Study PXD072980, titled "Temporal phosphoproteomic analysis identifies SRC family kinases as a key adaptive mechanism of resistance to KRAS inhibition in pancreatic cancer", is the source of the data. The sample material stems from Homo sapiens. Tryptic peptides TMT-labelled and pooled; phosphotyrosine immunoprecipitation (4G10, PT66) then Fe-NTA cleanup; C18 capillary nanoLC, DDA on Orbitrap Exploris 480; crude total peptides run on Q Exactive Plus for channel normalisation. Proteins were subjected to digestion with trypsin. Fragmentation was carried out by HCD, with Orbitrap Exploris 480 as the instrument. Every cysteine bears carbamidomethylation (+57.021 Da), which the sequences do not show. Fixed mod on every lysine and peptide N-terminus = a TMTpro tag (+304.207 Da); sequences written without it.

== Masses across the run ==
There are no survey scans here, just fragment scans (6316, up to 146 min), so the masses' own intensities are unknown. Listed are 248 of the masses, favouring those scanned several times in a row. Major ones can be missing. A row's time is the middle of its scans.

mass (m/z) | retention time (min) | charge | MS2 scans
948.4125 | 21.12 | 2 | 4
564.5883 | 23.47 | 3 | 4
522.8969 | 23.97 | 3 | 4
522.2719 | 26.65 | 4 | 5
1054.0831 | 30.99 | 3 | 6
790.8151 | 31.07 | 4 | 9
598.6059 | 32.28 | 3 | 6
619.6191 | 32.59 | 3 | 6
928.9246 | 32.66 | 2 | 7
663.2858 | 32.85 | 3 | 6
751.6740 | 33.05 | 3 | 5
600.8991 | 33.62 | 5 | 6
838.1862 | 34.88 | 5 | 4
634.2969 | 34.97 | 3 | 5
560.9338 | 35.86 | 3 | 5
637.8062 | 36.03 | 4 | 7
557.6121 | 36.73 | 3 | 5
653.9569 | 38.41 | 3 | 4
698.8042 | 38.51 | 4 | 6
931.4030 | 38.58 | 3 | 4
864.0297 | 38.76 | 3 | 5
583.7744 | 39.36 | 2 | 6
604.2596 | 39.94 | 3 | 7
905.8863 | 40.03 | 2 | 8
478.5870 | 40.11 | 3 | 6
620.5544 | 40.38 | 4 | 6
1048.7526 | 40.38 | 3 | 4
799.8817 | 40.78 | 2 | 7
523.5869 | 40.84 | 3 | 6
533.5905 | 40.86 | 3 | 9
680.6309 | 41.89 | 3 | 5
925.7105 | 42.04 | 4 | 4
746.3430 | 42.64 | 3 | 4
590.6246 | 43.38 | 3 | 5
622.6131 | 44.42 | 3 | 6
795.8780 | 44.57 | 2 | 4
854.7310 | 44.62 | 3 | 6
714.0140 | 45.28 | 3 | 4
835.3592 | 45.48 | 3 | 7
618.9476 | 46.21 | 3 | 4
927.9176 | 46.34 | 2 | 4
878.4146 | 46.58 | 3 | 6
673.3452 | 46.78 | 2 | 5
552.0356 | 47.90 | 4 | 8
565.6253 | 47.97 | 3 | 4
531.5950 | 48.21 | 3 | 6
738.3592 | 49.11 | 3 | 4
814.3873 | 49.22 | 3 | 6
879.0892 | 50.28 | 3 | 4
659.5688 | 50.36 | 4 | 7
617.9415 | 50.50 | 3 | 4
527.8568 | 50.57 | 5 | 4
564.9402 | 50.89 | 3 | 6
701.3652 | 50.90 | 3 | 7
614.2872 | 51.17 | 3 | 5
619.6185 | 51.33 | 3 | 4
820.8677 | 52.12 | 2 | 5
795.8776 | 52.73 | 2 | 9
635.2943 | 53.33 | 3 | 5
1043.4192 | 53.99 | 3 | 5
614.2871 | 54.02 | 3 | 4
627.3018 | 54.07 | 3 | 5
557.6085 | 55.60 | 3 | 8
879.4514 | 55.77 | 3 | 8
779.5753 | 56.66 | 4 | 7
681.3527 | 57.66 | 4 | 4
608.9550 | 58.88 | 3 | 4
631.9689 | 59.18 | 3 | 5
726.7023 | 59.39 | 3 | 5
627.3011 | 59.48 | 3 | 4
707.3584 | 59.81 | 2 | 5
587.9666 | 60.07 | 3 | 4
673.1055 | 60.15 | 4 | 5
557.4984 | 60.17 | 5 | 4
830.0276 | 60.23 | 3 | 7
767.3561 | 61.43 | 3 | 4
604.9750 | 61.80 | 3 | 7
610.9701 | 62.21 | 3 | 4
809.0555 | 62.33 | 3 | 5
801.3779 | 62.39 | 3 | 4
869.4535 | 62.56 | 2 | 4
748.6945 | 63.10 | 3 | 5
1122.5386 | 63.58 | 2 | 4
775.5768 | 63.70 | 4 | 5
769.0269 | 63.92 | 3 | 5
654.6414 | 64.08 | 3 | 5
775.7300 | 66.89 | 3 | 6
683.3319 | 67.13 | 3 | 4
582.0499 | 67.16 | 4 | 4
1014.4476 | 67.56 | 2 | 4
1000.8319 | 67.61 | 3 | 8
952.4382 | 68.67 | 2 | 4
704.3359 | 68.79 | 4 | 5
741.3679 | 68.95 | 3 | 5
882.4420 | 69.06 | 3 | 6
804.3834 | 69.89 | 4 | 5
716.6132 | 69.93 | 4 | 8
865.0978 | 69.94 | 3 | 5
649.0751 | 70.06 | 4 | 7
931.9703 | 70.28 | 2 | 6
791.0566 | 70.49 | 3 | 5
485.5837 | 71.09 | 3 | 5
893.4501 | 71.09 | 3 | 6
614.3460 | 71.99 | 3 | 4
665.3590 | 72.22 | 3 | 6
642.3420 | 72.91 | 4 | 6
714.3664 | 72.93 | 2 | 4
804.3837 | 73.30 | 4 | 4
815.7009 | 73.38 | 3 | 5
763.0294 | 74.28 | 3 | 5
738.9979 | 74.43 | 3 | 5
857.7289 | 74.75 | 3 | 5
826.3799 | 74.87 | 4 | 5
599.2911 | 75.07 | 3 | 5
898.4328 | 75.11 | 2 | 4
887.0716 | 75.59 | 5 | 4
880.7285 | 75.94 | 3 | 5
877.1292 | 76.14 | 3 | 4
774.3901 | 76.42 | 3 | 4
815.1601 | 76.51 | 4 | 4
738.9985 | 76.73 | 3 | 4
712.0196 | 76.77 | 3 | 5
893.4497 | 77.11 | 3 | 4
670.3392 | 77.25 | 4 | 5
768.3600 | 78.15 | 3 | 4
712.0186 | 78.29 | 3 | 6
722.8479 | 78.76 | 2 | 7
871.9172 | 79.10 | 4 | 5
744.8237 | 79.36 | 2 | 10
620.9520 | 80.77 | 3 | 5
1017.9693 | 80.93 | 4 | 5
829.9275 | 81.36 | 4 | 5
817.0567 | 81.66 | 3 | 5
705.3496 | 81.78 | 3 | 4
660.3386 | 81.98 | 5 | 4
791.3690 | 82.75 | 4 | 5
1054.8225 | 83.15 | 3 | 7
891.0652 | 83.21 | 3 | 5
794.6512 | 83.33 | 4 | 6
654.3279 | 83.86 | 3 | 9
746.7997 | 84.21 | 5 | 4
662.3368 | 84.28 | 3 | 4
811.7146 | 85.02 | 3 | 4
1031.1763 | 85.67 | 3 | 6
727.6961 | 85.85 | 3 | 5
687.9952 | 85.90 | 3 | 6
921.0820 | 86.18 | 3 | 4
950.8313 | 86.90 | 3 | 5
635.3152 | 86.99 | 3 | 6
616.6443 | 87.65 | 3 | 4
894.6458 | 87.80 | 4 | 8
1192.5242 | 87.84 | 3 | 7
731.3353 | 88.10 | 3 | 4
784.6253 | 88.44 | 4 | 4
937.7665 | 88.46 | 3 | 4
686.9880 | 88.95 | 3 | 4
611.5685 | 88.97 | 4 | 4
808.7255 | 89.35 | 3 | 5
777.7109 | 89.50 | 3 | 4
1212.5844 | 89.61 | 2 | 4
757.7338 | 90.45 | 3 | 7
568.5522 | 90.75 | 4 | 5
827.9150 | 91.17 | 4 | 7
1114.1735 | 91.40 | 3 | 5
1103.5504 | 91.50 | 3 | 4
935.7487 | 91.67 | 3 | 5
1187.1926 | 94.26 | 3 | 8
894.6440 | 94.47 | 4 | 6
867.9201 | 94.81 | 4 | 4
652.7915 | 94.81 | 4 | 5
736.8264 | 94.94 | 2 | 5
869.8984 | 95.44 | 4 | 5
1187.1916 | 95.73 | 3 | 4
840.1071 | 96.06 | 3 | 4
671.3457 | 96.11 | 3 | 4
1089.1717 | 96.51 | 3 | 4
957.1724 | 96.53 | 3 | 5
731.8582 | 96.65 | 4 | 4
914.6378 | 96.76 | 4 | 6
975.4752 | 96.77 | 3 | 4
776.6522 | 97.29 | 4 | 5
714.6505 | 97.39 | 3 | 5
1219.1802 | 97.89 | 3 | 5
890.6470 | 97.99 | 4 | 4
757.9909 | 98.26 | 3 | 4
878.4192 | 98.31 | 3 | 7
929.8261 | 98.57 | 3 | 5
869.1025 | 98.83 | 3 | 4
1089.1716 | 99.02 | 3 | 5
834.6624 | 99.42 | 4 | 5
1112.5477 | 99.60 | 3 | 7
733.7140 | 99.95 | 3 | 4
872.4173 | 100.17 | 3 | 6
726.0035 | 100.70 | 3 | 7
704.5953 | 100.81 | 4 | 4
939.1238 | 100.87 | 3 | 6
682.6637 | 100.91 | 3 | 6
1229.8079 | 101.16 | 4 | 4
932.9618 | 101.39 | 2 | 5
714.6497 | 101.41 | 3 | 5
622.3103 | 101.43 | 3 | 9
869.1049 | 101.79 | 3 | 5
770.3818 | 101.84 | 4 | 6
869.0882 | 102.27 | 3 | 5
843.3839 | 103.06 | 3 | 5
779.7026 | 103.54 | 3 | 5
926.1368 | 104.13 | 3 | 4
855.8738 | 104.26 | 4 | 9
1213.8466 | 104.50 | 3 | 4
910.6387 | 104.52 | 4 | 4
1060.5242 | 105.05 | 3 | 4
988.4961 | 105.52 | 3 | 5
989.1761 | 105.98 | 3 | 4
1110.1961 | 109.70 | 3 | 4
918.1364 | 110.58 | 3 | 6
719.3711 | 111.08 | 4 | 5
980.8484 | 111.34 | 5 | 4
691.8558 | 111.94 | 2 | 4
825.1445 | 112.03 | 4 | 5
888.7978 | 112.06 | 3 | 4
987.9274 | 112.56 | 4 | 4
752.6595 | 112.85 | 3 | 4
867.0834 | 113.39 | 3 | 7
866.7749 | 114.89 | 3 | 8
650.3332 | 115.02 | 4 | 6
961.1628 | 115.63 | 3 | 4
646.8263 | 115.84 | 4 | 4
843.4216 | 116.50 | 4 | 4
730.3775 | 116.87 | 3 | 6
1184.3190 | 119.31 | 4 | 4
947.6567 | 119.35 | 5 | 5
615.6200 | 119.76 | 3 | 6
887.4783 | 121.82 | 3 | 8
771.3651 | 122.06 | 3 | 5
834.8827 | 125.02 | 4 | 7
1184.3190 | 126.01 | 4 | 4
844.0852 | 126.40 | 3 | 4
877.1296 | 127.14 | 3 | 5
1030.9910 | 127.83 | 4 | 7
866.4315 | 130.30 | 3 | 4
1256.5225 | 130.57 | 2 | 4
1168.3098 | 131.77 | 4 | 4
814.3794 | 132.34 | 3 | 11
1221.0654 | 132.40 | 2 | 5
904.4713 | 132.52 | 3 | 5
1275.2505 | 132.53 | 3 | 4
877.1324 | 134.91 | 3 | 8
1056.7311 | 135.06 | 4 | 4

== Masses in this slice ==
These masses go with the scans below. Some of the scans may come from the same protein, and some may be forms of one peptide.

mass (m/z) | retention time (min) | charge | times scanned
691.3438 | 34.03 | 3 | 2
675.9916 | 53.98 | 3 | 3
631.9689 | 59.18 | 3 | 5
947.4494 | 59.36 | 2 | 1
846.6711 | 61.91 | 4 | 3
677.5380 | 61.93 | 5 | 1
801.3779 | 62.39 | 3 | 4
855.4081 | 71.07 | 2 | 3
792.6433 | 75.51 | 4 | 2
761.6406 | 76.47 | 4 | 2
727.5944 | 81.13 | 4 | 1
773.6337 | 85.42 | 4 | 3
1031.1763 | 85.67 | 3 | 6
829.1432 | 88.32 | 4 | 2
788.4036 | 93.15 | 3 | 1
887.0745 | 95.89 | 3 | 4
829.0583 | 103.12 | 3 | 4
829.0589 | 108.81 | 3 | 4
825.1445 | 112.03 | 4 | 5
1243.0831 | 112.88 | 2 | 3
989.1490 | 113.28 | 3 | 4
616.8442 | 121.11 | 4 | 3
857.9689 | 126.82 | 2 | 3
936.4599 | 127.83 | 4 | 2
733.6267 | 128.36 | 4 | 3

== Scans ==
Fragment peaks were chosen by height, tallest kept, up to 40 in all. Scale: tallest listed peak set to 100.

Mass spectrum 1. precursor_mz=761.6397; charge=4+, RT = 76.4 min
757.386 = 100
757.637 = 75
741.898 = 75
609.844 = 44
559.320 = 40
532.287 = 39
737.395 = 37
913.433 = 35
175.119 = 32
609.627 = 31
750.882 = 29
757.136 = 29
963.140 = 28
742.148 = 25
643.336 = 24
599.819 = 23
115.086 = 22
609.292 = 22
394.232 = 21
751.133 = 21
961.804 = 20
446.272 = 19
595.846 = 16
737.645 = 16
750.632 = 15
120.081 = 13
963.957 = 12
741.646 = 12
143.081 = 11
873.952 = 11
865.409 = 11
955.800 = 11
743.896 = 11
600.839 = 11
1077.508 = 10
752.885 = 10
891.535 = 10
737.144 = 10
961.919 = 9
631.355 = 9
Candidate peptides:
#1 RPVSFPETPY(ph)TVSPAGADRVPPYR - 0.90
Marked peaks:
120.081  F immonium
175.119  y1
394.232  y6^2+
446.272  b5^2+
532.287  y4
559.320  b7^2+
599.819  y11^2+
600.839  b8-18^2+
609.292  y16^3+
609.627  y16^3+ M+1
609.844  b8^2+
631.355  y5
643.336  y12^2+
737.144  parent-98^4+
757.136  parent-18^4+
757.386  parent-17^4+
757.637  parent-17^4+ M+1
891.535  b5
913.433  y16^2+
963.957  y17^2+

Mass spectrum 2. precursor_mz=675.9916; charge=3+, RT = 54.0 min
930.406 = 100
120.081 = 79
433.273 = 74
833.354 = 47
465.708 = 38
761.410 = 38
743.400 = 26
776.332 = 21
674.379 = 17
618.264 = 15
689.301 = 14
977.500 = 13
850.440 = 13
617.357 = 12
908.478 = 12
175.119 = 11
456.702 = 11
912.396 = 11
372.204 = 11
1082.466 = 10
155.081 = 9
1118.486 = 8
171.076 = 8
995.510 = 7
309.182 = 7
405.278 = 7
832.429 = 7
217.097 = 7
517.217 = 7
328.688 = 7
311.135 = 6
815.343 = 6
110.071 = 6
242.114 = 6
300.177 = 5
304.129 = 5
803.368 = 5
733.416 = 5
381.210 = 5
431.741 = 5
Candidate peptides:
#1 QPSGSFSTPGSATY(ph)VR - 0.99
Marked peaks:
120.081  F immonium
155.081  internal PG
175.119  y1
242.114  internal PSG
405.278  a1
433.273  b1
456.702  y8-18^2+
465.708  y8^2+
517.217  y3
617.357  b3
618.264  y4
674.379  b4
689.301  y5
733.416  a5
743.400  b5-18
761.410  b5
776.332  y6
815.343  y7-18
833.354  y7
908.478  b6
912.396  y8-18
930.406  y8
977.500  b7-18
995.510  b7
1118.486  y10

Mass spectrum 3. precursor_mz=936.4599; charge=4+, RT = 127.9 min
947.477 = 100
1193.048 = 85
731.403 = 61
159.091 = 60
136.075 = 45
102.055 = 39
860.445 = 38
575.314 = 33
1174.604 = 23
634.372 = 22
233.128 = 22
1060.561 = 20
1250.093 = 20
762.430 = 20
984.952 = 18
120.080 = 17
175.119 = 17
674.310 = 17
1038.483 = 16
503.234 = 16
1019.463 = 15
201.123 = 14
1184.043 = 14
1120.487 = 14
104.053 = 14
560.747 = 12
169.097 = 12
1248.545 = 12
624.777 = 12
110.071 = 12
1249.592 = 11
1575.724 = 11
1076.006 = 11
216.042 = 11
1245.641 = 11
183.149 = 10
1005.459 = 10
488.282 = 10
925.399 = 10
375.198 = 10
Candidate peptides:
#1 SLEQY(ph)DQVLDGAHGASLTDLANLSEGVSLAER - 0.99
Marked peaks:
102.055  E immonium
110.071  H immonium
136.075  Y immonium
175.119  y1
201.123  internal SL
216.042  Y(ph) immonium
375.198  y3
488.282  y4
575.314  y5
634.372  b3
731.403  y7
762.430  b4
860.445  y8
947.477  y9
984.952  b15^2+
1005.459  b5
1019.463  b16-18^2+
1060.561  y10
1076.006  b17-18^2+
1120.487  b6
1174.604  y11
1184.043  b19-18^2+
1193.048  b19^2+
1245.641  y12
1248.545  b7
1249.592  b20^2+
1250.093  b20^2+ M+1
1575.724  b10

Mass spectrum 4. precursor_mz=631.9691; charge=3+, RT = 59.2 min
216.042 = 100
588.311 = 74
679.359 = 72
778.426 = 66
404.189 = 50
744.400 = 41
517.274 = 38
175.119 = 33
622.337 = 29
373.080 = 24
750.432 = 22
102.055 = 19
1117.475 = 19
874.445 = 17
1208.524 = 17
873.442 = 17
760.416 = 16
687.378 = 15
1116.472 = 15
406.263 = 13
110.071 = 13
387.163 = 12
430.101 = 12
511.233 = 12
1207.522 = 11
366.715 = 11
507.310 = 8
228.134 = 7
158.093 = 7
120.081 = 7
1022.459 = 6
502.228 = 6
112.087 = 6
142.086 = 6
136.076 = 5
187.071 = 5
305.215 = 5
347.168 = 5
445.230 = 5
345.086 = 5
Candidate peptides:
#1 TTDGVY(ph)EGVAIGGDR - 0.99
Marked peaks:
102.055  E immonium
112.087  R-17 immonium
136.076  Y immonium
158.093  y1-17
175.119  y1
187.071  internal EG
216.042  Y(ph) immonium
228.134  internal GVA
305.215  whole tag
345.086  internal Y(ph)E-28
347.168  y3
373.080  internal Y(ph)E
387.163  y4-17
404.189  y4
406.263  b1
430.101  internal Y(ph)EG
507.310  b2
517.274  y5
588.311  y6
622.337  b3
679.359  b4
687.378  y7
744.400  y8
750.432  a5
760.416  b5-18
778.426  b5
873.442  y9
874.445  y9 M+1
1116.472  y10
1117.475  y10 M+1
1207.522  b8

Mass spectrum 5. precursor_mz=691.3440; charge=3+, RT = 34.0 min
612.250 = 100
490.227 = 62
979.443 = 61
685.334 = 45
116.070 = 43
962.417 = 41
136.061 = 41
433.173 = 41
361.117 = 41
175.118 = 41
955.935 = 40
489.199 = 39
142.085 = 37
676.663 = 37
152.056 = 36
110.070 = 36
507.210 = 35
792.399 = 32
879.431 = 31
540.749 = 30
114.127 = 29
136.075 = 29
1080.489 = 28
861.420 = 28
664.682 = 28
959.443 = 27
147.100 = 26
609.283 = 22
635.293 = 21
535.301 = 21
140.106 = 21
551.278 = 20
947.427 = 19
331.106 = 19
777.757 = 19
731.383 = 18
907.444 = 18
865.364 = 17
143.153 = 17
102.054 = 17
Candidate peptides:
#1 TEQESITPGGRPPY(ph)R - 0.99
Marked peaks:
102.054  E immonium
136.075  Y immonium
175.118  y1
490.227  y8^2+
535.301  b2
540.749  y9^2+
612.250  y4
685.334  parent-18^3+
792.399  b4
861.420  b5-18
865.364  y7-17
879.431  b5
962.417  y8-17
979.443  y8
1080.489  y9

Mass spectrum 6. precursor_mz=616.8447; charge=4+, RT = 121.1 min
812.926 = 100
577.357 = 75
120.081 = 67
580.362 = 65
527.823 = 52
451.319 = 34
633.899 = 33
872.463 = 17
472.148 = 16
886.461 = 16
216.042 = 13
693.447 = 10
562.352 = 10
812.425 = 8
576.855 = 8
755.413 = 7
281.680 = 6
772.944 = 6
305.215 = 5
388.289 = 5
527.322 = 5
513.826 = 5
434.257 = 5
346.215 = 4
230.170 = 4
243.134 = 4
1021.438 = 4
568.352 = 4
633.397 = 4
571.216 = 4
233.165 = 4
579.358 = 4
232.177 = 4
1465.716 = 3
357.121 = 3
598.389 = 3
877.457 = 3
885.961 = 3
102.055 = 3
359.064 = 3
Candidate peptides:
#1 ETSKVIY(ph)DFIEK - 0.99
Marked peaks:
102.055  E immonium
120.081  F immonium
216.042  Y(ph) immonium
243.134  internal IE
281.680  y2-18^2+
305.215  whole tag
357.121  internal IY(ph)
359.064  internal Y(ph)D
434.257  b1
451.319  y1
472.148  internal IY(ph)D
527.823  b4^2+
562.352  y2-18
568.352  b5-18^2+
571.216  internal VIY(ph)D
577.357  b5^2+
580.362  y2
633.899  b6^2+
693.447  y3
755.413  b7^2+
812.926  b8^2+
877.457  b9-18^2+
886.461  b9^2+

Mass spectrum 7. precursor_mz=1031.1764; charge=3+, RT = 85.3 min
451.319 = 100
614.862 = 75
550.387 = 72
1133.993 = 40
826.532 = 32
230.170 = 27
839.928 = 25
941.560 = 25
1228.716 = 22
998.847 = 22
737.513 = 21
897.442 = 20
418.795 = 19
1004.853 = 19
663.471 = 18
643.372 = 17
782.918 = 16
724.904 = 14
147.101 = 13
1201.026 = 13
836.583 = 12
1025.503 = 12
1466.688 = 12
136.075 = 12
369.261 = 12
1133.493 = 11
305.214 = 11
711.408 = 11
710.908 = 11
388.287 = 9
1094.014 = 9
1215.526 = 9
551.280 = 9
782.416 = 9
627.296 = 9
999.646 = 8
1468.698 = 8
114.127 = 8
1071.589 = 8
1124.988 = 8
Candidate peptides:
#1 KVYNDGYDDDNY(ph)DYIVK - 0.99
Marked peaks:
136.075  Y immonium
305.214  whole tag
369.261  b1^2+
418.795  b2^2+
451.319  y1
550.387  y2
614.862  b5^2+
643.372  b6^2+
663.471  y3
724.904  b7^2+
737.513  b1
782.416  b8^2+
782.918  b8^2+ M+1
826.532  y4
836.583  b2
839.928  b9^2+
897.442  b10^2+
941.560  y5
999.646  b3
1025.503  parent-17^3+
1124.988  b13-17^2+
1133.493  b13^2+
1228.716  b5

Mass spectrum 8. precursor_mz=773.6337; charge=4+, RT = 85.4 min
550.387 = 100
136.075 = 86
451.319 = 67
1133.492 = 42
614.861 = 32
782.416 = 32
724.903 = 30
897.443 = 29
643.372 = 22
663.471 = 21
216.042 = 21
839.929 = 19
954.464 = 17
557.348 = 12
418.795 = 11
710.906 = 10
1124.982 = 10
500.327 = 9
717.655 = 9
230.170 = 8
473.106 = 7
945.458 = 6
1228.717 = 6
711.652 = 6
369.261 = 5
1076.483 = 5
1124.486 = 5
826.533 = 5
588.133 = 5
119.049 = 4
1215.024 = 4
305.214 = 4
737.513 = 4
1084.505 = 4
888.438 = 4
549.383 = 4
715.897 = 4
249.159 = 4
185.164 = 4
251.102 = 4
The same neutral mass as scan 7, at another charge and at about the same time. Recurring here: that scan's b8^2+, b9^2+, b10^2+, b13^2+, y1, y2, y3 and y4.
Candidate peptides:
#1 KVYNDGYDDDNY(ph)DYIVK - 0.98
Marked peaks:
136.075  Y immonium
216.042  Y(ph) immonium
305.214  whole tag
369.261  b1^2+
418.795  b2^2+
451.319  y1
473.106  internal DNY(ph)
500.327  b3^2+
550.387  y2
557.348  b4^2+
588.133  internal DDNY(ph)
614.861  b5^2+
643.372  b6^2+
663.471  y3
715.897  b7-18^2+
724.903  b7^2+
737.513  b1
782.416  b8^2+
826.533  y4
839.929  b9^2+
888.438  b10-18^2+
897.443  b10^2+
945.458  b11-18^2+
954.464  b11^2+
1124.486  b13-18^2+
1124.982  b13-17^2+
1133.492  b13^2+
1215.024  b14^2+
1228.717  b5

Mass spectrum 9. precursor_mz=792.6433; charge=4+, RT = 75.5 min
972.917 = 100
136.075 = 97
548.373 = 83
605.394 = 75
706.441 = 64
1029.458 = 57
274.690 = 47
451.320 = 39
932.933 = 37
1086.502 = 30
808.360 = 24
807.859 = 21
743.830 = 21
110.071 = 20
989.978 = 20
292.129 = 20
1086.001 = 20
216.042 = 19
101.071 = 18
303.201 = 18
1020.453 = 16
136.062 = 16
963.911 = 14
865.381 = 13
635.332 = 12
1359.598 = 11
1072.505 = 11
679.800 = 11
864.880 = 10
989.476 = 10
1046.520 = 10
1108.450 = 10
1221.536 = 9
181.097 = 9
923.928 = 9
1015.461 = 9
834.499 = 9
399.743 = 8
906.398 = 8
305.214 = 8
Candidate peptides:
#1 NTDY(ph)TELHQQNTDLIYQTGPK - 0.99
Marked peaks:
101.071  Q immonium
110.071  H immonium
136.075  Y immonium
216.042  Y(ph) immonium
274.690  y2^2+
292.129  internal YQ
303.201  y3^2+
305.214  whole tag
451.320  y1
548.373  y2
605.394  y3
635.332  b3
679.800  b8^2+
706.441  y4
743.830  b9^2+
807.859  b10^2+
808.360  b10^2+ M+1
834.499  y5
864.880  b11^2+
865.381  b11^2+ M+1
906.398  b12-18^2+
963.911  b13-18^2+
972.917  b13^2+
1020.453  b14-18^2+
1029.458  b14^2+
1086.001  b15^2+
1086.502  b15^2+ M+1
1108.450  b6
1221.536  b7

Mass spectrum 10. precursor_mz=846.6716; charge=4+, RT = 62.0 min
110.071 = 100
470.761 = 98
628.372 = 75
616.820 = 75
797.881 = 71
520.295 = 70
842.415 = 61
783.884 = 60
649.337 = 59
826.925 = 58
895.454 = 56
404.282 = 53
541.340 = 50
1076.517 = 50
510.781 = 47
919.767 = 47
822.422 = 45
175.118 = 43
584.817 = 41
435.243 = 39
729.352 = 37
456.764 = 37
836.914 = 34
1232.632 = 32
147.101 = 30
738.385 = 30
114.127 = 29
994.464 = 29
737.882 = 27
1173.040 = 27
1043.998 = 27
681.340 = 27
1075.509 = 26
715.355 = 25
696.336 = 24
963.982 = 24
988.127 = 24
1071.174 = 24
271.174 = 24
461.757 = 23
Candidate peptides:
#1 VHSPSGAVEECHVSELEPDKY(ph)AVR - 0.99
Marked peaks:
110.071  H immonium
175.118  y1
271.174  b2^2+
404.282  b1
435.243  b6^2+
461.757  b7-18^2+
470.761  b7^2+
510.781  y5^2+
520.295  b8^2+
541.340  b2
584.817  b9^2+
616.820  y7^2+
628.372  b3
649.337  b10^2+
681.340  y8^2+
696.336  y14^3+
729.352  b11^2+
737.882  y9^2+
738.385  y9^2+ M+1
797.881  b12^2+
836.914  y11-18^2+
842.415  parent-17^4+
895.454  y12^2+
963.982  y13^2+
1043.998  y14^2+
1076.517  b17^2+
1173.040  y16^2+
1232.632  y7

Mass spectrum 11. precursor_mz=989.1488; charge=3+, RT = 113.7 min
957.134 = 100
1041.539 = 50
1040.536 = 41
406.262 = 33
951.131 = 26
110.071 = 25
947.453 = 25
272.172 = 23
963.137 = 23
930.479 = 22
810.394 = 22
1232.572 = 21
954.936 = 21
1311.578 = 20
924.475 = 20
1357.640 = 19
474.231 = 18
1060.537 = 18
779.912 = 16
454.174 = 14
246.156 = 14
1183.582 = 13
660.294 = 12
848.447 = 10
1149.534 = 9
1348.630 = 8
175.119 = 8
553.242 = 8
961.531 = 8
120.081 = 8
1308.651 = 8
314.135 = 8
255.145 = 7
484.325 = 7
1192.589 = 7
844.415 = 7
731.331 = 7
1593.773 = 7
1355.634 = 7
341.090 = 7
Candidate peptides:
#1 FNDEHIPESPY(ph)LVPVIAPSDDAR - 0.85
#2 FNDEHIPES(ph)PYLVPVIAPSDDAR - 0.05
The doubt is over which residue is modified.
Marked peaks (first sequence):
110.071  H immonium
120.081  F immonium
175.119  y1
246.156  y2
314.135  internal PES
454.174  internal PY(ph)L
474.231  b5^2+
553.242  internal PY(ph)LV
660.294  y6
731.331  y7
810.394  b4
844.415  y8
947.453  b5
954.936  b13-17^2+
1040.536  y10
1041.539  y10 M+1
1060.537  b6

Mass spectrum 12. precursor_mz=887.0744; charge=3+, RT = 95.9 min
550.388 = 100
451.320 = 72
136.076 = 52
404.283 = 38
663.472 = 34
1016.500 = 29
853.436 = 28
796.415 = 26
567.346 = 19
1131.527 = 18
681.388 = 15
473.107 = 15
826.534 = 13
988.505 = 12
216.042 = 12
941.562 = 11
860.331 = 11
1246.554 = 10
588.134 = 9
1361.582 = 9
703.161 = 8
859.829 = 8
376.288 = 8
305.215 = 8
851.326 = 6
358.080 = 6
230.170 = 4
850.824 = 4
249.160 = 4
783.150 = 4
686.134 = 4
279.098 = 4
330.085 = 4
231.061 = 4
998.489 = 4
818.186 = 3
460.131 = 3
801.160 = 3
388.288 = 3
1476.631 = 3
Compared with scan 8, the neutral mass is about 432.30 Da lighter. Recurring here: scan 8's y1, y2, y3 and y4. Moved by the same mass: scan 8's b5 to 796.415 (b4 here).
Candidate peptides:
#1 VYNDGYDDDNY(ph)DYIVK - 0.99
Marked peaks:
136.076  Y immonium
216.042  Y(ph) immonium
231.061  internal DD
279.098  internal YD
305.215  whole tag
330.085  internal NY(ph)-28
358.080  internal NY(ph)
376.288  a1
404.283  b1
451.320  y1
460.131  internal DDDN
473.107  internal DNY(ph)
550.388  y2
567.346  b2
588.134  internal DDNY(ph)
663.472  y3
681.388  b3
796.415  b4
826.534  y4
853.436  b5
941.562  y5
988.505  a6
998.489  b6-18
1016.500  b6
1131.527  b7
1246.554  b8
1361.582  b9

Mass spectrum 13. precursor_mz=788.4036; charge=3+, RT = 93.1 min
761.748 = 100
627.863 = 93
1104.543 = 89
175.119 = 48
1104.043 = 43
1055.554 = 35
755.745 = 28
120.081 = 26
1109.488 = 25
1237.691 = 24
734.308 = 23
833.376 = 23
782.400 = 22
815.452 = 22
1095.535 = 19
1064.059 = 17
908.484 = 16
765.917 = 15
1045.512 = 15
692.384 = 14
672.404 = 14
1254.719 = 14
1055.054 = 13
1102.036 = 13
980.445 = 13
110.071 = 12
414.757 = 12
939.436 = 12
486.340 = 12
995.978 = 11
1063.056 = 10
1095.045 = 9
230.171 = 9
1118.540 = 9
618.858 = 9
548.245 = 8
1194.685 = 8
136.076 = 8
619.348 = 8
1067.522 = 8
Candidate peptides:
#1 Y(ph)GEVFEPTVERGELVVR - 0.99
Marked peaks:
120.081  F immonium
136.076  Y immonium
175.119  y1
414.757  y7^2+
486.340  y4
548.245  b1
618.858  y11-18^2+
619.348  y11-17^2+
627.863  y11^2+
672.404  y6
692.384  y12^2+
734.308  b3
755.745  parent-98^3+
765.917  y13^2+
782.400  parent-18^3+
815.452  y14^2+
833.376  b4
908.484  y16^2+
939.436  b13^2+
980.445  b5
995.978  b14^2+
1045.512  b15^2+
1095.045  b16^2+
1109.488  b6
1237.691  y11-17
1254.719  y11

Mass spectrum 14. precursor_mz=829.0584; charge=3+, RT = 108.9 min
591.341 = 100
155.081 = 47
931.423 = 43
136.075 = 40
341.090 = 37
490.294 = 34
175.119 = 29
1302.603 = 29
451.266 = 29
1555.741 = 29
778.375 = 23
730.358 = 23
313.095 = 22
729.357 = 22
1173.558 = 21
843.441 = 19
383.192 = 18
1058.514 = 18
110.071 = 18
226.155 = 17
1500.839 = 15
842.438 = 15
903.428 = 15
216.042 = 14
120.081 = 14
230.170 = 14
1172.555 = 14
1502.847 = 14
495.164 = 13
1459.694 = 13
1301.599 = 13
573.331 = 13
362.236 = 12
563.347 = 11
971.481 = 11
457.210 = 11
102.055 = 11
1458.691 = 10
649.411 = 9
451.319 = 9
Candidate peptides:
#1 GQTPY(ph)PGVENSEIYDYLR - 0.98
Marked peaks:
102.055  E immonium
136.075  Y immonium
155.081  internal PG
175.119  y1
216.042  Y(ph) immonium
313.095  internal PY(ph)-28
341.090  internal PY(ph)
362.236  b1
383.192  internal PGVE
451.266  y3
490.294  b2
495.164  internal PY(ph)PG
563.347  a3
573.331  b3-18
591.341  b3
729.357  y5
842.438  y6
903.428  a5
931.423  b5
971.481  y7
1058.514  y8
1172.555  y9
1301.599  y10

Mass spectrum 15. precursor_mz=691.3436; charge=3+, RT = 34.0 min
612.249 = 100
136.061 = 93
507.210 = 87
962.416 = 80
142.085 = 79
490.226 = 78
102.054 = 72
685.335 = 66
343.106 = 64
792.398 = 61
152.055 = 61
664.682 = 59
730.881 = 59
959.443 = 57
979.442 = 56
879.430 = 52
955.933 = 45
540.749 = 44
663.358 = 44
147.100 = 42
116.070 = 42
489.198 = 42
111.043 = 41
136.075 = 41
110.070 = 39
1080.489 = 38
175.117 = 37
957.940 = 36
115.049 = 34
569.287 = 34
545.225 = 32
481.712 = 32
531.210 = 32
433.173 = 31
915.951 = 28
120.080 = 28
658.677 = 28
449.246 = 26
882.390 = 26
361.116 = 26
The same precursor as scan 5 and at about the same time. The peaks in common include that scan's b4, b5, y1, y4, y8, y8^2+, y9 and y9^2+.
Candidate peptides:
#1 TEQESITPGGRPPY(ph)R - 0.99
Marked peaks:
102.054  E immonium
115.049  internal GG
136.075  Y immonium
175.117  y1
481.712  y8-17^2+
490.226  y8^2+
540.749  y9^2+
612.249  y4
658.677  parent-98^3+
663.358  b3
685.335  parent-18^3+
730.881  b11^2+
792.398  b4
879.430  b5
882.390  y7
962.416  y8-17
979.442  y8
1080.489  y9

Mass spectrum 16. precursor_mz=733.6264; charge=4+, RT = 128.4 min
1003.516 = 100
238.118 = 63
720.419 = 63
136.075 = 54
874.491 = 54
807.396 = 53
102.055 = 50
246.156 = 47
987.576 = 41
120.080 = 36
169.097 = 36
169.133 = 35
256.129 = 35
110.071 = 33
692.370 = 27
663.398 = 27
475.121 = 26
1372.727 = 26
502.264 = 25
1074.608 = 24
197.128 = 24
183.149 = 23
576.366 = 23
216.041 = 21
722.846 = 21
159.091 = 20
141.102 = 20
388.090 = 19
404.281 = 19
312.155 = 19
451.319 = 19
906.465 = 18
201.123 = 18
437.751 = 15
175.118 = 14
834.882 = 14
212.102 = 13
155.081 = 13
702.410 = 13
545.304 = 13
Candidate peptides:
#1 VTASGPGLSSY(ph)GVPASLPVDFAIDAR - 0.85
#2 VTASGPGLSSYGVPAS(ph)LPVDFAIDAR - 0.10
The doubt is over which residue is modified.
Marked peaks (first sequence):
120.080  F immonium
136.075  Y immonium
141.102  internal PA-28
155.081  internal GP
169.097  internal PA
169.133  internal VP-28
175.118  y1
197.128  internal VP
201.123  internal LS
212.102  internal GPG
216.041  Y(ph) immonium
238.118  internal PAS-18
246.156  y2
256.129  internal PAS
312.155  internal PVD
388.090  internal SY(ph)G
404.281  b1
475.121  internal SSY(ph)G
502.264  y9^2+
545.304  y5
576.366  b3
663.398  b4
692.370  y6
702.410  b5-18
720.419  b5
807.396  y7
874.491  b7
906.465  y8
987.576  b8
1003.516  y9
1074.608  b9

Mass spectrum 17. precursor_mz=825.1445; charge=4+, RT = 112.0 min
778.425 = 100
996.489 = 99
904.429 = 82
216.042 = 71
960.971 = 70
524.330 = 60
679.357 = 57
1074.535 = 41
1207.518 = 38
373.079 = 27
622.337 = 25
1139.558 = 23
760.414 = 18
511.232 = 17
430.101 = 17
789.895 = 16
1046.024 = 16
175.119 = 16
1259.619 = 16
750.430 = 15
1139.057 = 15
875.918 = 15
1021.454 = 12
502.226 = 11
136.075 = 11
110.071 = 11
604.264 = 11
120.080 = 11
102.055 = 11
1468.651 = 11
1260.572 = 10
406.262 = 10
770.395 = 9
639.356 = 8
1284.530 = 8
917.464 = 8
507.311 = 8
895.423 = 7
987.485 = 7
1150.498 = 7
Against scan 4, this peptide measures about 1403.66 Da heavier. Recurring here: that scan's b1, b2, b3, b4, b5, b8 and y1.
Candidate peptides:
#1 TTDGVY(ph)EGVAIGGDRYPGSTFMDHVLR - 0.99
Marked peaks:
102.055  E immonium
110.071  H immonium
120.080  F immonium
136.075  Y immonium
175.119  y1
216.042  Y(ph) immonium
373.079  internal Y(ph)E
406.262  b1
430.101  internal Y(ph)EG
507.311  b2
524.330  y4
622.337  b3
639.356  y5
679.357  b4
750.430  a5
760.414  b5-18
770.395  y6
778.425  b5
789.895  y13^2+
875.918  y15^2+
895.423  y16-18^2+
904.429  y16^2+
917.464  y7
960.971  y17^2+
987.485  y18-18^2+
996.489  y18^2+
1021.454  b6
1046.024  y19^2+
1074.535  y20^2+
1139.057  y21^2+
1139.558  y21^2+ M+1
1150.498  b7
1207.518  b8
1259.619  y11
1260.572  y22^2+

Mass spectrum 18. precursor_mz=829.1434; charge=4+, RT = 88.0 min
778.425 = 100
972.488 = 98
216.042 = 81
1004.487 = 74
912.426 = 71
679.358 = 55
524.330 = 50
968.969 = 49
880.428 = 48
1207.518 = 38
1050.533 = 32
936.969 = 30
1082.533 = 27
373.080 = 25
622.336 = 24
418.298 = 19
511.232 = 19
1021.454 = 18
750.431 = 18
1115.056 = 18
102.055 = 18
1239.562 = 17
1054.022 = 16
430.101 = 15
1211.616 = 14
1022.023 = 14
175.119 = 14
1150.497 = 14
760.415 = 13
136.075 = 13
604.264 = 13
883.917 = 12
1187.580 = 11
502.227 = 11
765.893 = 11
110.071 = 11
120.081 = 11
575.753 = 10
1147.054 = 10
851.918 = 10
Against scan 17, this peptide measures about 16.00 Da heavier. Recurring here: scan 17's b3, b4, b5, b6, b7, b8, y1 and y4. Moved by the same mass, divided by the ion's charge: that scan's y15^2+ to 883.917, y16^2+ to 912.426, y17^2+ to 968.969, y18^2+ to 1004.487, y19^2+ to 1054.022.
Candidate peptides:
#1 TTDGVY(ph)EGVAIGGDRYPGSTFM(ox)DHVLR - 0.90
Marked peaks:
102.055  E immonium
110.071  H immonium
120.081  F immonium
136.075  Y immonium
175.119  y1
216.042  Y(ph) immonium
373.080  internal Y(ph)E
430.101  internal Y(ph)EG
524.330  y4
622.336  b3
679.358  b4
750.431  a5
760.415  b5-18
778.425  b5
851.918  y15-64^2+
880.428  y16-64^2+
883.917  y15^2+
912.426  y16^2+
936.969  y17-64^2+
968.969  y17^2+
972.488  y18-64^2+
1004.487  y18^2+
1021.454  b6
1022.023  y19-64^2+
1050.533  y20-64^2+
1054.022  y19^2+
1082.533  y20^2+
1115.056  y21-64^2+
1147.054  y21^2+
1150.497  b7
1207.518  b8
1211.616  y11-64

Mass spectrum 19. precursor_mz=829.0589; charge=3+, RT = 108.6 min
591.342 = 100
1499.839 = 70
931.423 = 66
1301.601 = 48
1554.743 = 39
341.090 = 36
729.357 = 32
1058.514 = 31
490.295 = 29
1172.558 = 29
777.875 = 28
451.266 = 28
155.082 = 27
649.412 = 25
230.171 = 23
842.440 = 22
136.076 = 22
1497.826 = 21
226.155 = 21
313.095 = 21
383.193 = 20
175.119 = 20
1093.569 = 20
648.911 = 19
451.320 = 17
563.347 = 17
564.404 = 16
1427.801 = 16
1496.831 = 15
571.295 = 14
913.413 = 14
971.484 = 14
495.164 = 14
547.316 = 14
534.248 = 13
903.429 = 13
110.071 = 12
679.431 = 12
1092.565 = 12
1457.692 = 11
The same precursor as scan 14 and at about the same time. The peaks in common include that scan's y1, y3, y5, y6, y7, y8, y9 and y10.
Candidate peptides:
#1 GQTPY(ph)PGVENSEIYDYLR - 0.98
Marked peaks:
136.076  Y immonium
155.082  internal PG
175.119  y1
313.095  internal PY(ph)-28
341.090  internal PY(ph)
383.193  internal PGVE
451.266  y3
490.295  b2
495.164  internal PY(ph)PG
563.347  a3
591.342  b3
729.357  y5
777.875  y13^2+
842.440  y6
903.429  a5
913.413  b5-18
931.423  b5
971.484  y7
1058.514  y8
1172.558  y9
1301.601  y10
1457.692  y12
1554.743  y13

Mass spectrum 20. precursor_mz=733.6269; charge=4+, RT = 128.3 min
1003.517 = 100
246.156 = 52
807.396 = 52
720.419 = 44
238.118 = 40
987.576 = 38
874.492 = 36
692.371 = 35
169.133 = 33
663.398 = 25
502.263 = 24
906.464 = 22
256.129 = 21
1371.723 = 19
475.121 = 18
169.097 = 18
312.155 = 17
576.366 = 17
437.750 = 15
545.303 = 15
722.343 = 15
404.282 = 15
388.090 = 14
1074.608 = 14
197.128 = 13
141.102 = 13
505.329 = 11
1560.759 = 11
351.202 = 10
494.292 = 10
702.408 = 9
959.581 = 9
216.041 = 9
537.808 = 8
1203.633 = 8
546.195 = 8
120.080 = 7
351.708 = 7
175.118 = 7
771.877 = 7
The same precursor as scan 16 and at about the same time. The peaks in common include that scan's y1, y2, y5, y6, y7, y8, y9 and y9^2+.
Candidate peptides:
#1 VTASGPGLSSY(ph)GVPASLPVDFAIDAR - 0.95
Marked peaks:
120.080  F immonium
141.102  internal PA-28
169.097  internal PA
169.133  internal VP-28
175.118  y1
197.128  internal VP
216.041  Y(ph) immonium
238.118  internal PAS-18
246.156  y2
256.129  internal PAS
312.155  internal PVD
388.090  internal SY(ph)G
404.282  b1
475.121  internal SSY(ph)G
502.263  y9^2+
505.329  b2
545.303  y5
576.366  b3
663.398  b4
692.371  y6
702.408  b5-18
720.419  b5
807.396  y7
874.492  b7
906.464  y8
959.581  a8
987.576  b8
1003.517  y9
1074.608  b9
1203.633  y11
1371.723  y13
1560.759  b13

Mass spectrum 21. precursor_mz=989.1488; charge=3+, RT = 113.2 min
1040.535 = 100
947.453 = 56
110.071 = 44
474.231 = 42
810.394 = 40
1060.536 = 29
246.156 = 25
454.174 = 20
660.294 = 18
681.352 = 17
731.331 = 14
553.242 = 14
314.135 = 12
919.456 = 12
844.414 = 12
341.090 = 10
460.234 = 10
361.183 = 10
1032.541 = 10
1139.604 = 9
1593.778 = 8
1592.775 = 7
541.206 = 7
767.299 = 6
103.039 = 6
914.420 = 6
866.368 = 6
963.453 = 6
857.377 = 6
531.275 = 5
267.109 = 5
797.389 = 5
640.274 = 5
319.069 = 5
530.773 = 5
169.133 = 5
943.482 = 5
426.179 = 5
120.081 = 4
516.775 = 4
Same precursor as scan 11 and at about the same time. The peaks in common include that scan's b5, b5^2+, b6, y2, y6, y7, y8 and y10.
Candidate peptides:
#1 FNDEHIPESPY(ph)LVPVIAPSDDAR - 0.98
Marked peaks:
110.071  H immonium
120.081  F immonium
246.156  y2
267.109  internal EH
314.135  internal PES
341.090  internal PY(ph)
361.183  y3
454.174  internal PY(ph)L
474.231  b5^2+
530.773  b6^2+
531.275  b6^2+ M+1
541.206  internal SPY(ph)L
553.242  internal PY(ph)LV
660.294  y6
681.352  b3
731.331  y7
767.299  internal PESPY(ph)L
810.394  b4
844.414  y8
857.377  b11^2+
919.456  a5
943.482  y9
947.453  b5
963.453  b13^2+
1032.541  a6
1040.535  y10
1060.536  b6
1139.604  y11
1592.775  y14
1593.778  y14 M+1

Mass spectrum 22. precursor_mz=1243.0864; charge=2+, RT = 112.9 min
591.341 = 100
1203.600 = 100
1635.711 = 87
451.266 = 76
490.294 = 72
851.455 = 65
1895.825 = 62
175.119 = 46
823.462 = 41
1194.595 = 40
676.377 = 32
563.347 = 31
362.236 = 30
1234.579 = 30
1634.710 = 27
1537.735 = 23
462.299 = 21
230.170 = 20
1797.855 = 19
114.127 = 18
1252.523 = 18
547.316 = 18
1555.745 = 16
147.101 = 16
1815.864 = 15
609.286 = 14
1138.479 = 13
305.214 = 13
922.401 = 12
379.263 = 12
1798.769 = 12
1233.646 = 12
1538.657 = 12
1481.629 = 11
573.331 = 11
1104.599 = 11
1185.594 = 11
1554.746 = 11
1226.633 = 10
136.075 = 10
The same neutral mass as scan 19, in a different charge state, but 4 min later. A modification may sit on another residue here, which would move the fragments between the two sites. Shared peaks include that scan's b2, b3, y1 and y3.
Candidate peptides:
#1 GQTPYPGVENSEIY(ph)DYLR - 0.98
Marked peaks:
136.075  Y immonium
175.119  y1
305.214  whole tag
362.236  b1
451.266  y3
462.299  a2
490.294  b2
563.347  a3
573.331  b3-18
591.341  b3
823.462  a5
851.455  b5
922.401  y6
1104.599  b8
1138.479  y8
1233.646  b9
1234.579  parent-17^2+
1252.523  y9
1634.710  y13

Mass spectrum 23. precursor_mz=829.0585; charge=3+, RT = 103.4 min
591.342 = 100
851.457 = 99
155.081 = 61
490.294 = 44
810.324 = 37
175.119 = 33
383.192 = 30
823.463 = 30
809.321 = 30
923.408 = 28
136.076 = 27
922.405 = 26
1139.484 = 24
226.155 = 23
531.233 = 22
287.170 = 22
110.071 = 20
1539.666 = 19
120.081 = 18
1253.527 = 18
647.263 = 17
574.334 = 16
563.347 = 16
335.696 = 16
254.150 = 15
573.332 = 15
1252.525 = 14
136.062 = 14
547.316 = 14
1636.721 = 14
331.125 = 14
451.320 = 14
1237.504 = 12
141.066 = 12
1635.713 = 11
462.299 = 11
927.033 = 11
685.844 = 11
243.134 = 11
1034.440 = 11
Same precursor as scan 14, but 5 min earlier. A modification may sit on another residue here, which would move the fragments between the two sites. Recurring here: that scan's b2, b3 and y1.
Candidate peptides:
#1 GQTPYPGVENSEIYDY(ph)LR - 0.90
Marked peaks:
136.076  Y immonium
155.081  internal PG
175.119  y1
243.134  internal EI
254.150  internal PGV
331.125  internal ENS
383.192  internal PGVE
462.299  a2
490.294  b2
531.233  y3
563.347  a3
573.332  b3-18
591.342  b3
809.321  y5
823.463  a5
851.457  b5
922.405  y6
923.408  y6 M+1
1252.525  y9
1253.527  y9 M+1

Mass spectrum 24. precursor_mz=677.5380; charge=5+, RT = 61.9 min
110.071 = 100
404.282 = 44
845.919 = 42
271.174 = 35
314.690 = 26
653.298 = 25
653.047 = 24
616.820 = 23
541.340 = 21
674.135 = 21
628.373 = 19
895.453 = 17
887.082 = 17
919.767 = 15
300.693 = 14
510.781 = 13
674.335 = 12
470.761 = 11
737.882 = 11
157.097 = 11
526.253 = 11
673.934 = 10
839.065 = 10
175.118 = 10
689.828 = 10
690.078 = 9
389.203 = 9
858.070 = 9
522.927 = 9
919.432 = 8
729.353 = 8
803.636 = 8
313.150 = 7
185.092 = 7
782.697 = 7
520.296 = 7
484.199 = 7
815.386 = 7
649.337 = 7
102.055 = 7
Same neutral mass as scan 10, in a different charge state and at about the same time. Recurring here: that scan's b8^2+, b10^2+, b11^2+, y1, y5^2+, y7^2+, y9^2+ and y12^2+.
Candidate peptides:
#1 VHSPSGAVEECHVSELEPDKY(ph)AVR - 0.99
Marked peaks:
102.055  E immonium
110.071  H immonium
157.097  internal SP-28
175.118  y1
185.092  internal SP
271.174  b2^2+
313.150  internal PSGA
314.690  b3^2+
404.282  b1
470.761  b7^2+
484.199  internal CHVS
510.781  y5^2+
520.296  b8^2+
541.340  b2
616.820  y7^2+
628.373  b3
649.337  b10^2+
673.934  parent-18^5+
674.135  parent-17^5+
674.335  parent-17^5+ M+1
729.353  b11^2+
737.882  y9^2+
815.386  y17^3+
839.065  y18^3+
845.919  y11^2+
858.070  y19^3+
887.082  y20^3+
895.453  y12^2+
919.432  y21^3+
919.767  y21^3+ M+1

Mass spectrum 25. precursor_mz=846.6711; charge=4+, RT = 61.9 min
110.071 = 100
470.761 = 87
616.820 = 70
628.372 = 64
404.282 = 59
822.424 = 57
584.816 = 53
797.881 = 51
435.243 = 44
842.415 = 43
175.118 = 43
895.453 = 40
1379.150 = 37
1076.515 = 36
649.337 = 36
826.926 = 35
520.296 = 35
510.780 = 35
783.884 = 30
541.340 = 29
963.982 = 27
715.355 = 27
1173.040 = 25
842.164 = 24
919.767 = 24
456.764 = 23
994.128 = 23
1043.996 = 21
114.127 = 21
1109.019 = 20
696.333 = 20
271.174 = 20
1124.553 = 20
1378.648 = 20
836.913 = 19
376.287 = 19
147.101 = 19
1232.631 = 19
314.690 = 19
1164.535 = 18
The same neutral mass as scan 24, at another charge and at about the same time. Shared peaks include scan 24's b3^2+, b7^2+, b8^2+, b10^2+, y1, y5^2+, y7^2+ and y12^2+.
Candidate peptides:
#1 VHSPSGAVEECHVSELEPDKY(ph)AVR - 0.99
Marked peaks:
110.071  H immonium
175.118  y1
271.174  b2^2+
314.690  b3^2+
376.287  a1
404.282  b1
435.243  b6^2+
470.761  b7^2+
510.780  y5^2+
520.296  b8^2+
541.340  b2
584.816  b9^2+
616.820  y7^2+
628.372  b3
649.337  b10^2+
696.333  y14^3+
797.881  b12^2+
836.913  y11-18^2+
842.164  parent-18^4+
842.415  parent-17^4+
895.453  y12^2+
963.982  y13^2+
994.128  y23^3+
1043.996  y14^2+
1076.515  b17^2+
1164.535  y16-17^2+
1173.040  y16^2+
1232.631  y7
1378.648  y21^2+
1379.150  y21^2+ M+1

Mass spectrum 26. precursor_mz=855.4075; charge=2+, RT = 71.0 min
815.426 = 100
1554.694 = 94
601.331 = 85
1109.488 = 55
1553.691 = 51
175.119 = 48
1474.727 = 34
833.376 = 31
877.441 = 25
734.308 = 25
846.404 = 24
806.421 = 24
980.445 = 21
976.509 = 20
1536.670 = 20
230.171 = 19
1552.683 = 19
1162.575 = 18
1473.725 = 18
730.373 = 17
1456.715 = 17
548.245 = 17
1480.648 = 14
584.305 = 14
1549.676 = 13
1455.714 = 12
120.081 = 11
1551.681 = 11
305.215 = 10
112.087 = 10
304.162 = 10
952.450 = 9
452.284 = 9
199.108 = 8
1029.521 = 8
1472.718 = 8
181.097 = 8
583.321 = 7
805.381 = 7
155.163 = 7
Relative to scan 13, this peptide measures about 653.39 Da lighter. Shared peaks include scan 13's b1, b3, b4, b5, b6 and y1. Moved by the same mass: that scan's y11 to 601.331 (y5 here).
Candidate peptides:
#1 Y(ph)GEVFEPTVER - 0.99
Marked peaks:
112.087  R-17 immonium
120.081  F immonium
175.119  y1
181.097  internal PT-18
199.108  internal PT
304.162  y2
305.215  whole tag
548.245  b1
583.321  y5-18
584.305  y5-17
601.331  y5
730.373  y6
734.308  b3
805.381  a4
806.421  parent-98^2+
833.376  b4
846.404  parent-18^2+
877.441  y7
952.450  a5
976.509  y8
980.445  b5
1109.488  b6
1162.575  y10

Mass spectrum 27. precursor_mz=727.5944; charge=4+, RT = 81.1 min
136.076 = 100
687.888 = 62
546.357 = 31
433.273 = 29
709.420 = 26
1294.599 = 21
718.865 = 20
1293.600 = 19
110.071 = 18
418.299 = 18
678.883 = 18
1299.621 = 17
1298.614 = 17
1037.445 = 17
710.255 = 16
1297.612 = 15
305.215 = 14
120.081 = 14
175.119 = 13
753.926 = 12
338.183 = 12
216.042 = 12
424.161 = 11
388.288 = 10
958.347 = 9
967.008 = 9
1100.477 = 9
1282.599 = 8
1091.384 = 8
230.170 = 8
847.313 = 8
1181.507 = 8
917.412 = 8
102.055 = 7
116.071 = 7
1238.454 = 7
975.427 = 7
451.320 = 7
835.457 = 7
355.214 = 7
Candidate peptides:
#1 QIYYSDKYFDEHY(ph)EYR - 0.90
#2 QIYYSDKYFDEHYEY(ph)R - 0.10
The doubt is over which residue is modified.
Marked peaks (first sequence):
102.055  E immonium
110.071  H immonium
120.081  F immonium
136.076  Y immonium
175.119  y1
216.042  Y(ph) immonium
305.215  whole tag
338.183  y2
424.161  y5^2+
433.273  b1
546.357  b2
709.420  b3
710.255  y4
753.926  b7^2+
835.457  b8^2+
847.313  y5
917.412  y10^2+
958.347  y6-18
1091.384  y7
1181.507  y14^2+
1238.454  y8

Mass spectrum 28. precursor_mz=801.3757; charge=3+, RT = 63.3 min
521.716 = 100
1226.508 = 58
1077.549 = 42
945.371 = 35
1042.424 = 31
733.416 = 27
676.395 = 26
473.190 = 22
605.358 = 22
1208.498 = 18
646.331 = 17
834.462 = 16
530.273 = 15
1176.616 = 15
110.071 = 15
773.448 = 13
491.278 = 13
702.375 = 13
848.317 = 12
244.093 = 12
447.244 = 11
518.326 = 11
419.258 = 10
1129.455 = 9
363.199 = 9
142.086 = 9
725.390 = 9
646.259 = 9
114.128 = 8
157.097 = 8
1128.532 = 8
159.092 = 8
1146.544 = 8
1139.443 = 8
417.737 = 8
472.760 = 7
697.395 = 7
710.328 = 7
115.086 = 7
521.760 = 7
Candidate peptides:
#1 NVSAGTQDVPSPPSDY(ph)VER - 0.99
Marked peaks:
244.093  internal QD
419.258  b1
473.190  y7^2+
518.326  b2
521.716  y8^2+
605.358  b3
646.259  y4
676.395  b4
733.416  b5
834.462  b6
848.317  y6
945.371  y7
1042.424  y8
1077.549  b8
1129.455  y9
1176.616  b9
1208.498  y10-18
1226.508  y10

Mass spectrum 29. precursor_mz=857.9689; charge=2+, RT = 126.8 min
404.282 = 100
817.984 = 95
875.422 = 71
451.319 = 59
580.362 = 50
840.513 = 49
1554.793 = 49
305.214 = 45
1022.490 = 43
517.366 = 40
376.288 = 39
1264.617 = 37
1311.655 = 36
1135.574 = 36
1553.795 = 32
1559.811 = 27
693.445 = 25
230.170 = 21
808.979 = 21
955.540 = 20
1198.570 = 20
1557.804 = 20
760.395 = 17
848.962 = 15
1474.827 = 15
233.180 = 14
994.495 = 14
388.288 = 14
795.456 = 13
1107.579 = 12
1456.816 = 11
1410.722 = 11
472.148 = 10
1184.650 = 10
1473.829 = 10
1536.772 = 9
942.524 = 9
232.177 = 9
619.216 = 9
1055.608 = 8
Against scan 6, the neutral mass is about 749.43 Da lighter. Recurring here: that scan's y1, y2 and y3.
Candidate peptides:
#1 VIY(ph)DFIEK - 0.99
Marked peaks:
305.214  whole tag
376.288  a1
404.282  b1
451.319  y1
472.148  internal IY(ph)D
517.366  b2
580.362  y2
619.216  internal IY(ph)DF
693.445  y3
760.395  b3
808.979  parent-98^2+
840.513  y4
848.962  parent-18^2+
875.422  b4
955.540  y5
994.495  a5
1022.490  b5
1107.579  a6
1135.574  b6
1198.570  y6
1264.617  b7
1311.655  y7

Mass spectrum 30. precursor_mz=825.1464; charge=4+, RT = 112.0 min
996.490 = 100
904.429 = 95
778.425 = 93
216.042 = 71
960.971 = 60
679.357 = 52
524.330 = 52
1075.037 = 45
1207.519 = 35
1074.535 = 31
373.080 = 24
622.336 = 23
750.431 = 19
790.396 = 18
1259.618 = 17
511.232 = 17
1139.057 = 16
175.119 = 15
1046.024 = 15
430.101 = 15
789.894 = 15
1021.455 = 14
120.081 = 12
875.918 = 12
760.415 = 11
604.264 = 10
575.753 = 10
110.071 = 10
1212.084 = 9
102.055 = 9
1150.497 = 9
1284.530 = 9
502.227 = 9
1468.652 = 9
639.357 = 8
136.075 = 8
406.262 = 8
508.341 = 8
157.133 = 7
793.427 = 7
Same precursor as scan 17 and at about the same time. Recurring here: that scan's y13^2+, y15^2+, y16^2+, y17^2+, y18^2+, y19^2+, y20^2+ and y21^2+.
Candidate peptides:
#1 TTDGVY(ph)EGVAIGGDRYPGSTFMDHVLR - 0.99
Marked peaks:
102.055  E immonium
110.071  H immonium
120.081  F immonium
136.075  Y immonium
175.119  y1
216.042  Y(ph) immonium
373.080  internal Y(ph)E
406.262  b1
430.101  internal Y(ph)EG
524.330  y4
622.336  b3
639.357  y5
679.357  b4
750.431  a5
760.415  b5-18
778.425  b5
789.894  y13^2+
790.396  y13^2+ M+1
875.918  y15^2+
904.429  y16^2+
960.971  y17^2+
996.490  y18^2+
1021.455  b6
1046.024  y19^2+
1074.535  y20^2+
1075.037  y20^2+ M+1
1139.057  y21^2+
1150.497  b7
1207.519  b8
1259.618  y11

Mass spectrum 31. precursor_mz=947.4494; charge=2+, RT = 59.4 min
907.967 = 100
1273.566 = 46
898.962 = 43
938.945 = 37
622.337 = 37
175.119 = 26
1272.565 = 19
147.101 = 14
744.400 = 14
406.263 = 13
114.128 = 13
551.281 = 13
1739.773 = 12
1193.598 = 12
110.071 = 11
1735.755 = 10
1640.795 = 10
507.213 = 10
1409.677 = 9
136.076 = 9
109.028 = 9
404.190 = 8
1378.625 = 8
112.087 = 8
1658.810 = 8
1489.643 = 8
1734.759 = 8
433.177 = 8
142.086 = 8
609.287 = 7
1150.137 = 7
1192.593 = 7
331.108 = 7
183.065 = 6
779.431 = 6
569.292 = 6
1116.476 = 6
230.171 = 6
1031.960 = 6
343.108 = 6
The same neutral mass as scan 4, at another charge and at about the same time. The peaks in common include scan 4's b1, b3, y1, y4, y8 and y10.
Candidate peptides:
#1 TTDGVY(ph)EGVAIGGDR - 0.90
Marked peaks:
112.087  R-17 immonium
136.076  Y immonium
175.119  y1
404.190  y4
406.263  b1
622.337  b3
744.400  y8
938.945  parent-17^2+
1116.476  y10
1272.565  y12

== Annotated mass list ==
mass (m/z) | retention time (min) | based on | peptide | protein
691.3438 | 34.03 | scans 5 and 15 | TEQESITPGGRPPY(ph)R | SIPA1L3
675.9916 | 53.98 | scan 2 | QPSGSFSTPGSATY(ph)VR | SIPA1L3
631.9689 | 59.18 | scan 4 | TTDGVY(ph)EGVAIGGDR | ACLY
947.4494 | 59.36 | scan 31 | TTDGVY(ph)EGVAIGGDR | ACLY
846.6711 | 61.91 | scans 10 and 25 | VHSPSGAVEECHVSELEPDKY(ph)AVR | FLNB
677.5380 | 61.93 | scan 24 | VHSPSGAVEECHVSELEPDKY(ph)AVR | FLNB
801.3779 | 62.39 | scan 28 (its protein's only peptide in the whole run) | NVSAGTQDVPSPPSDY(ph)VER | OCLN (rests on one peptide)
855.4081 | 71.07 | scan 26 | Y(ph)GEVFEPTVER | AXL
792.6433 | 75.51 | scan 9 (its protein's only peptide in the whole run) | NTDY(ph)TELHQQNTDLIYQTGPK | GOLGA5 (rests on one peptide)
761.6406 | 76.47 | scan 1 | RPVSFPETPY(ph)TVSPAGADRVPPYR | SIPA1L3
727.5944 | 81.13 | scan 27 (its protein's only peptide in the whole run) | QIYYSDKYFDEHY(ph)EYR (site uncertain) | CKS2 (rests on one peptide)
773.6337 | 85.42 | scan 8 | KVYNDGYDDDNY(ph)DYIVK | DYRK1A
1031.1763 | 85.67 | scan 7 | KVYNDGYDDDNY(ph)DYIVK | DYRK1A
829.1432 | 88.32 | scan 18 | TTDGVY(ph)EGVAIGGDRYPGSTFM(ox)DHVLR | ACLY
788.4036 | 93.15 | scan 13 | Y(ph)GEVFEPTVERGELVVR | AXL
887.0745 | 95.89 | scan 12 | VYNDGYDDDNY(ph)DYIVK | DYRK1A
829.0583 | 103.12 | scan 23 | GQTPYPGVENSEIYDY(ph)LR | AXL
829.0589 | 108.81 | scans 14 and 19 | GQTPY(ph)PGVENSEIYDYLR | AXL
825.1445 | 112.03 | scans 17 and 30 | TTDGVY(ph)EGVAIGGDRYPGSTFMDHVLR | ACLY
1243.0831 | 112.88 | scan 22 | GQTPYPGVENSEIY(ph)DYLR | AXL
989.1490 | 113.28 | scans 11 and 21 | FNDEHIPESPY(ph)LVPVIAPSDDAR | FLNB
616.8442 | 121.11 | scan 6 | ETSKVIY(ph)DFIEK | WASL
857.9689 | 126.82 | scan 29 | VIY(ph)DFIEK | WASL
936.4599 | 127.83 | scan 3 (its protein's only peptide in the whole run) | SLEQY(ph)DQVLDGAHGASLTDLANLSEGVSLAER | EPS15L1 (rests on one peptide)
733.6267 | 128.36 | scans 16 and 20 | VTASGPGLSSY(ph)GVPASLPVDFAIDAR | FLNB

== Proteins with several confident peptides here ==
- Scans 1, 2, 5 and 15: 3 peptides of Signal-induced proliferation-associated 1-like protein 3 (SIPA1L3, O60292). These scans cover residues 1063-1077 and 1132-1171 of its 1781 residues.
- Scans 4, 17, 18, 30 and 31: 2 peptides of ATP-citrate synthase (ACLY, P53396). These scans cover residues 677-703 of its 1101 residues.
- Scans 6 and 29: 2 peptides of Actin nucleation-promoting factor WASL (WASL, O00401). These scans cover residues 250-261 of its 505 residues.
- Scans 7, 8 and 12: 2 peptides of Dual specificity tyrosine-phosphorylation-regulated kinase 1A (DYRK1A, Q13627). These scans cover residues 134-150 of its 763 residues.
- Scans 10, 11, 16, 20, 21, 24 and 25: 3 peptides of Filamin-B (FLNB, O75369). These scans cover residues 1520-1545, 2266-2288 and 2323-2346 of its 2602 residues.
- Scans 13, 14, 19, 22, 23 and 26: 3 peptides of Tyrosine-protein kinase receptor UFO (AXL, P30530). These scans cover residues 481-497 and 746-763 of its 894 residues.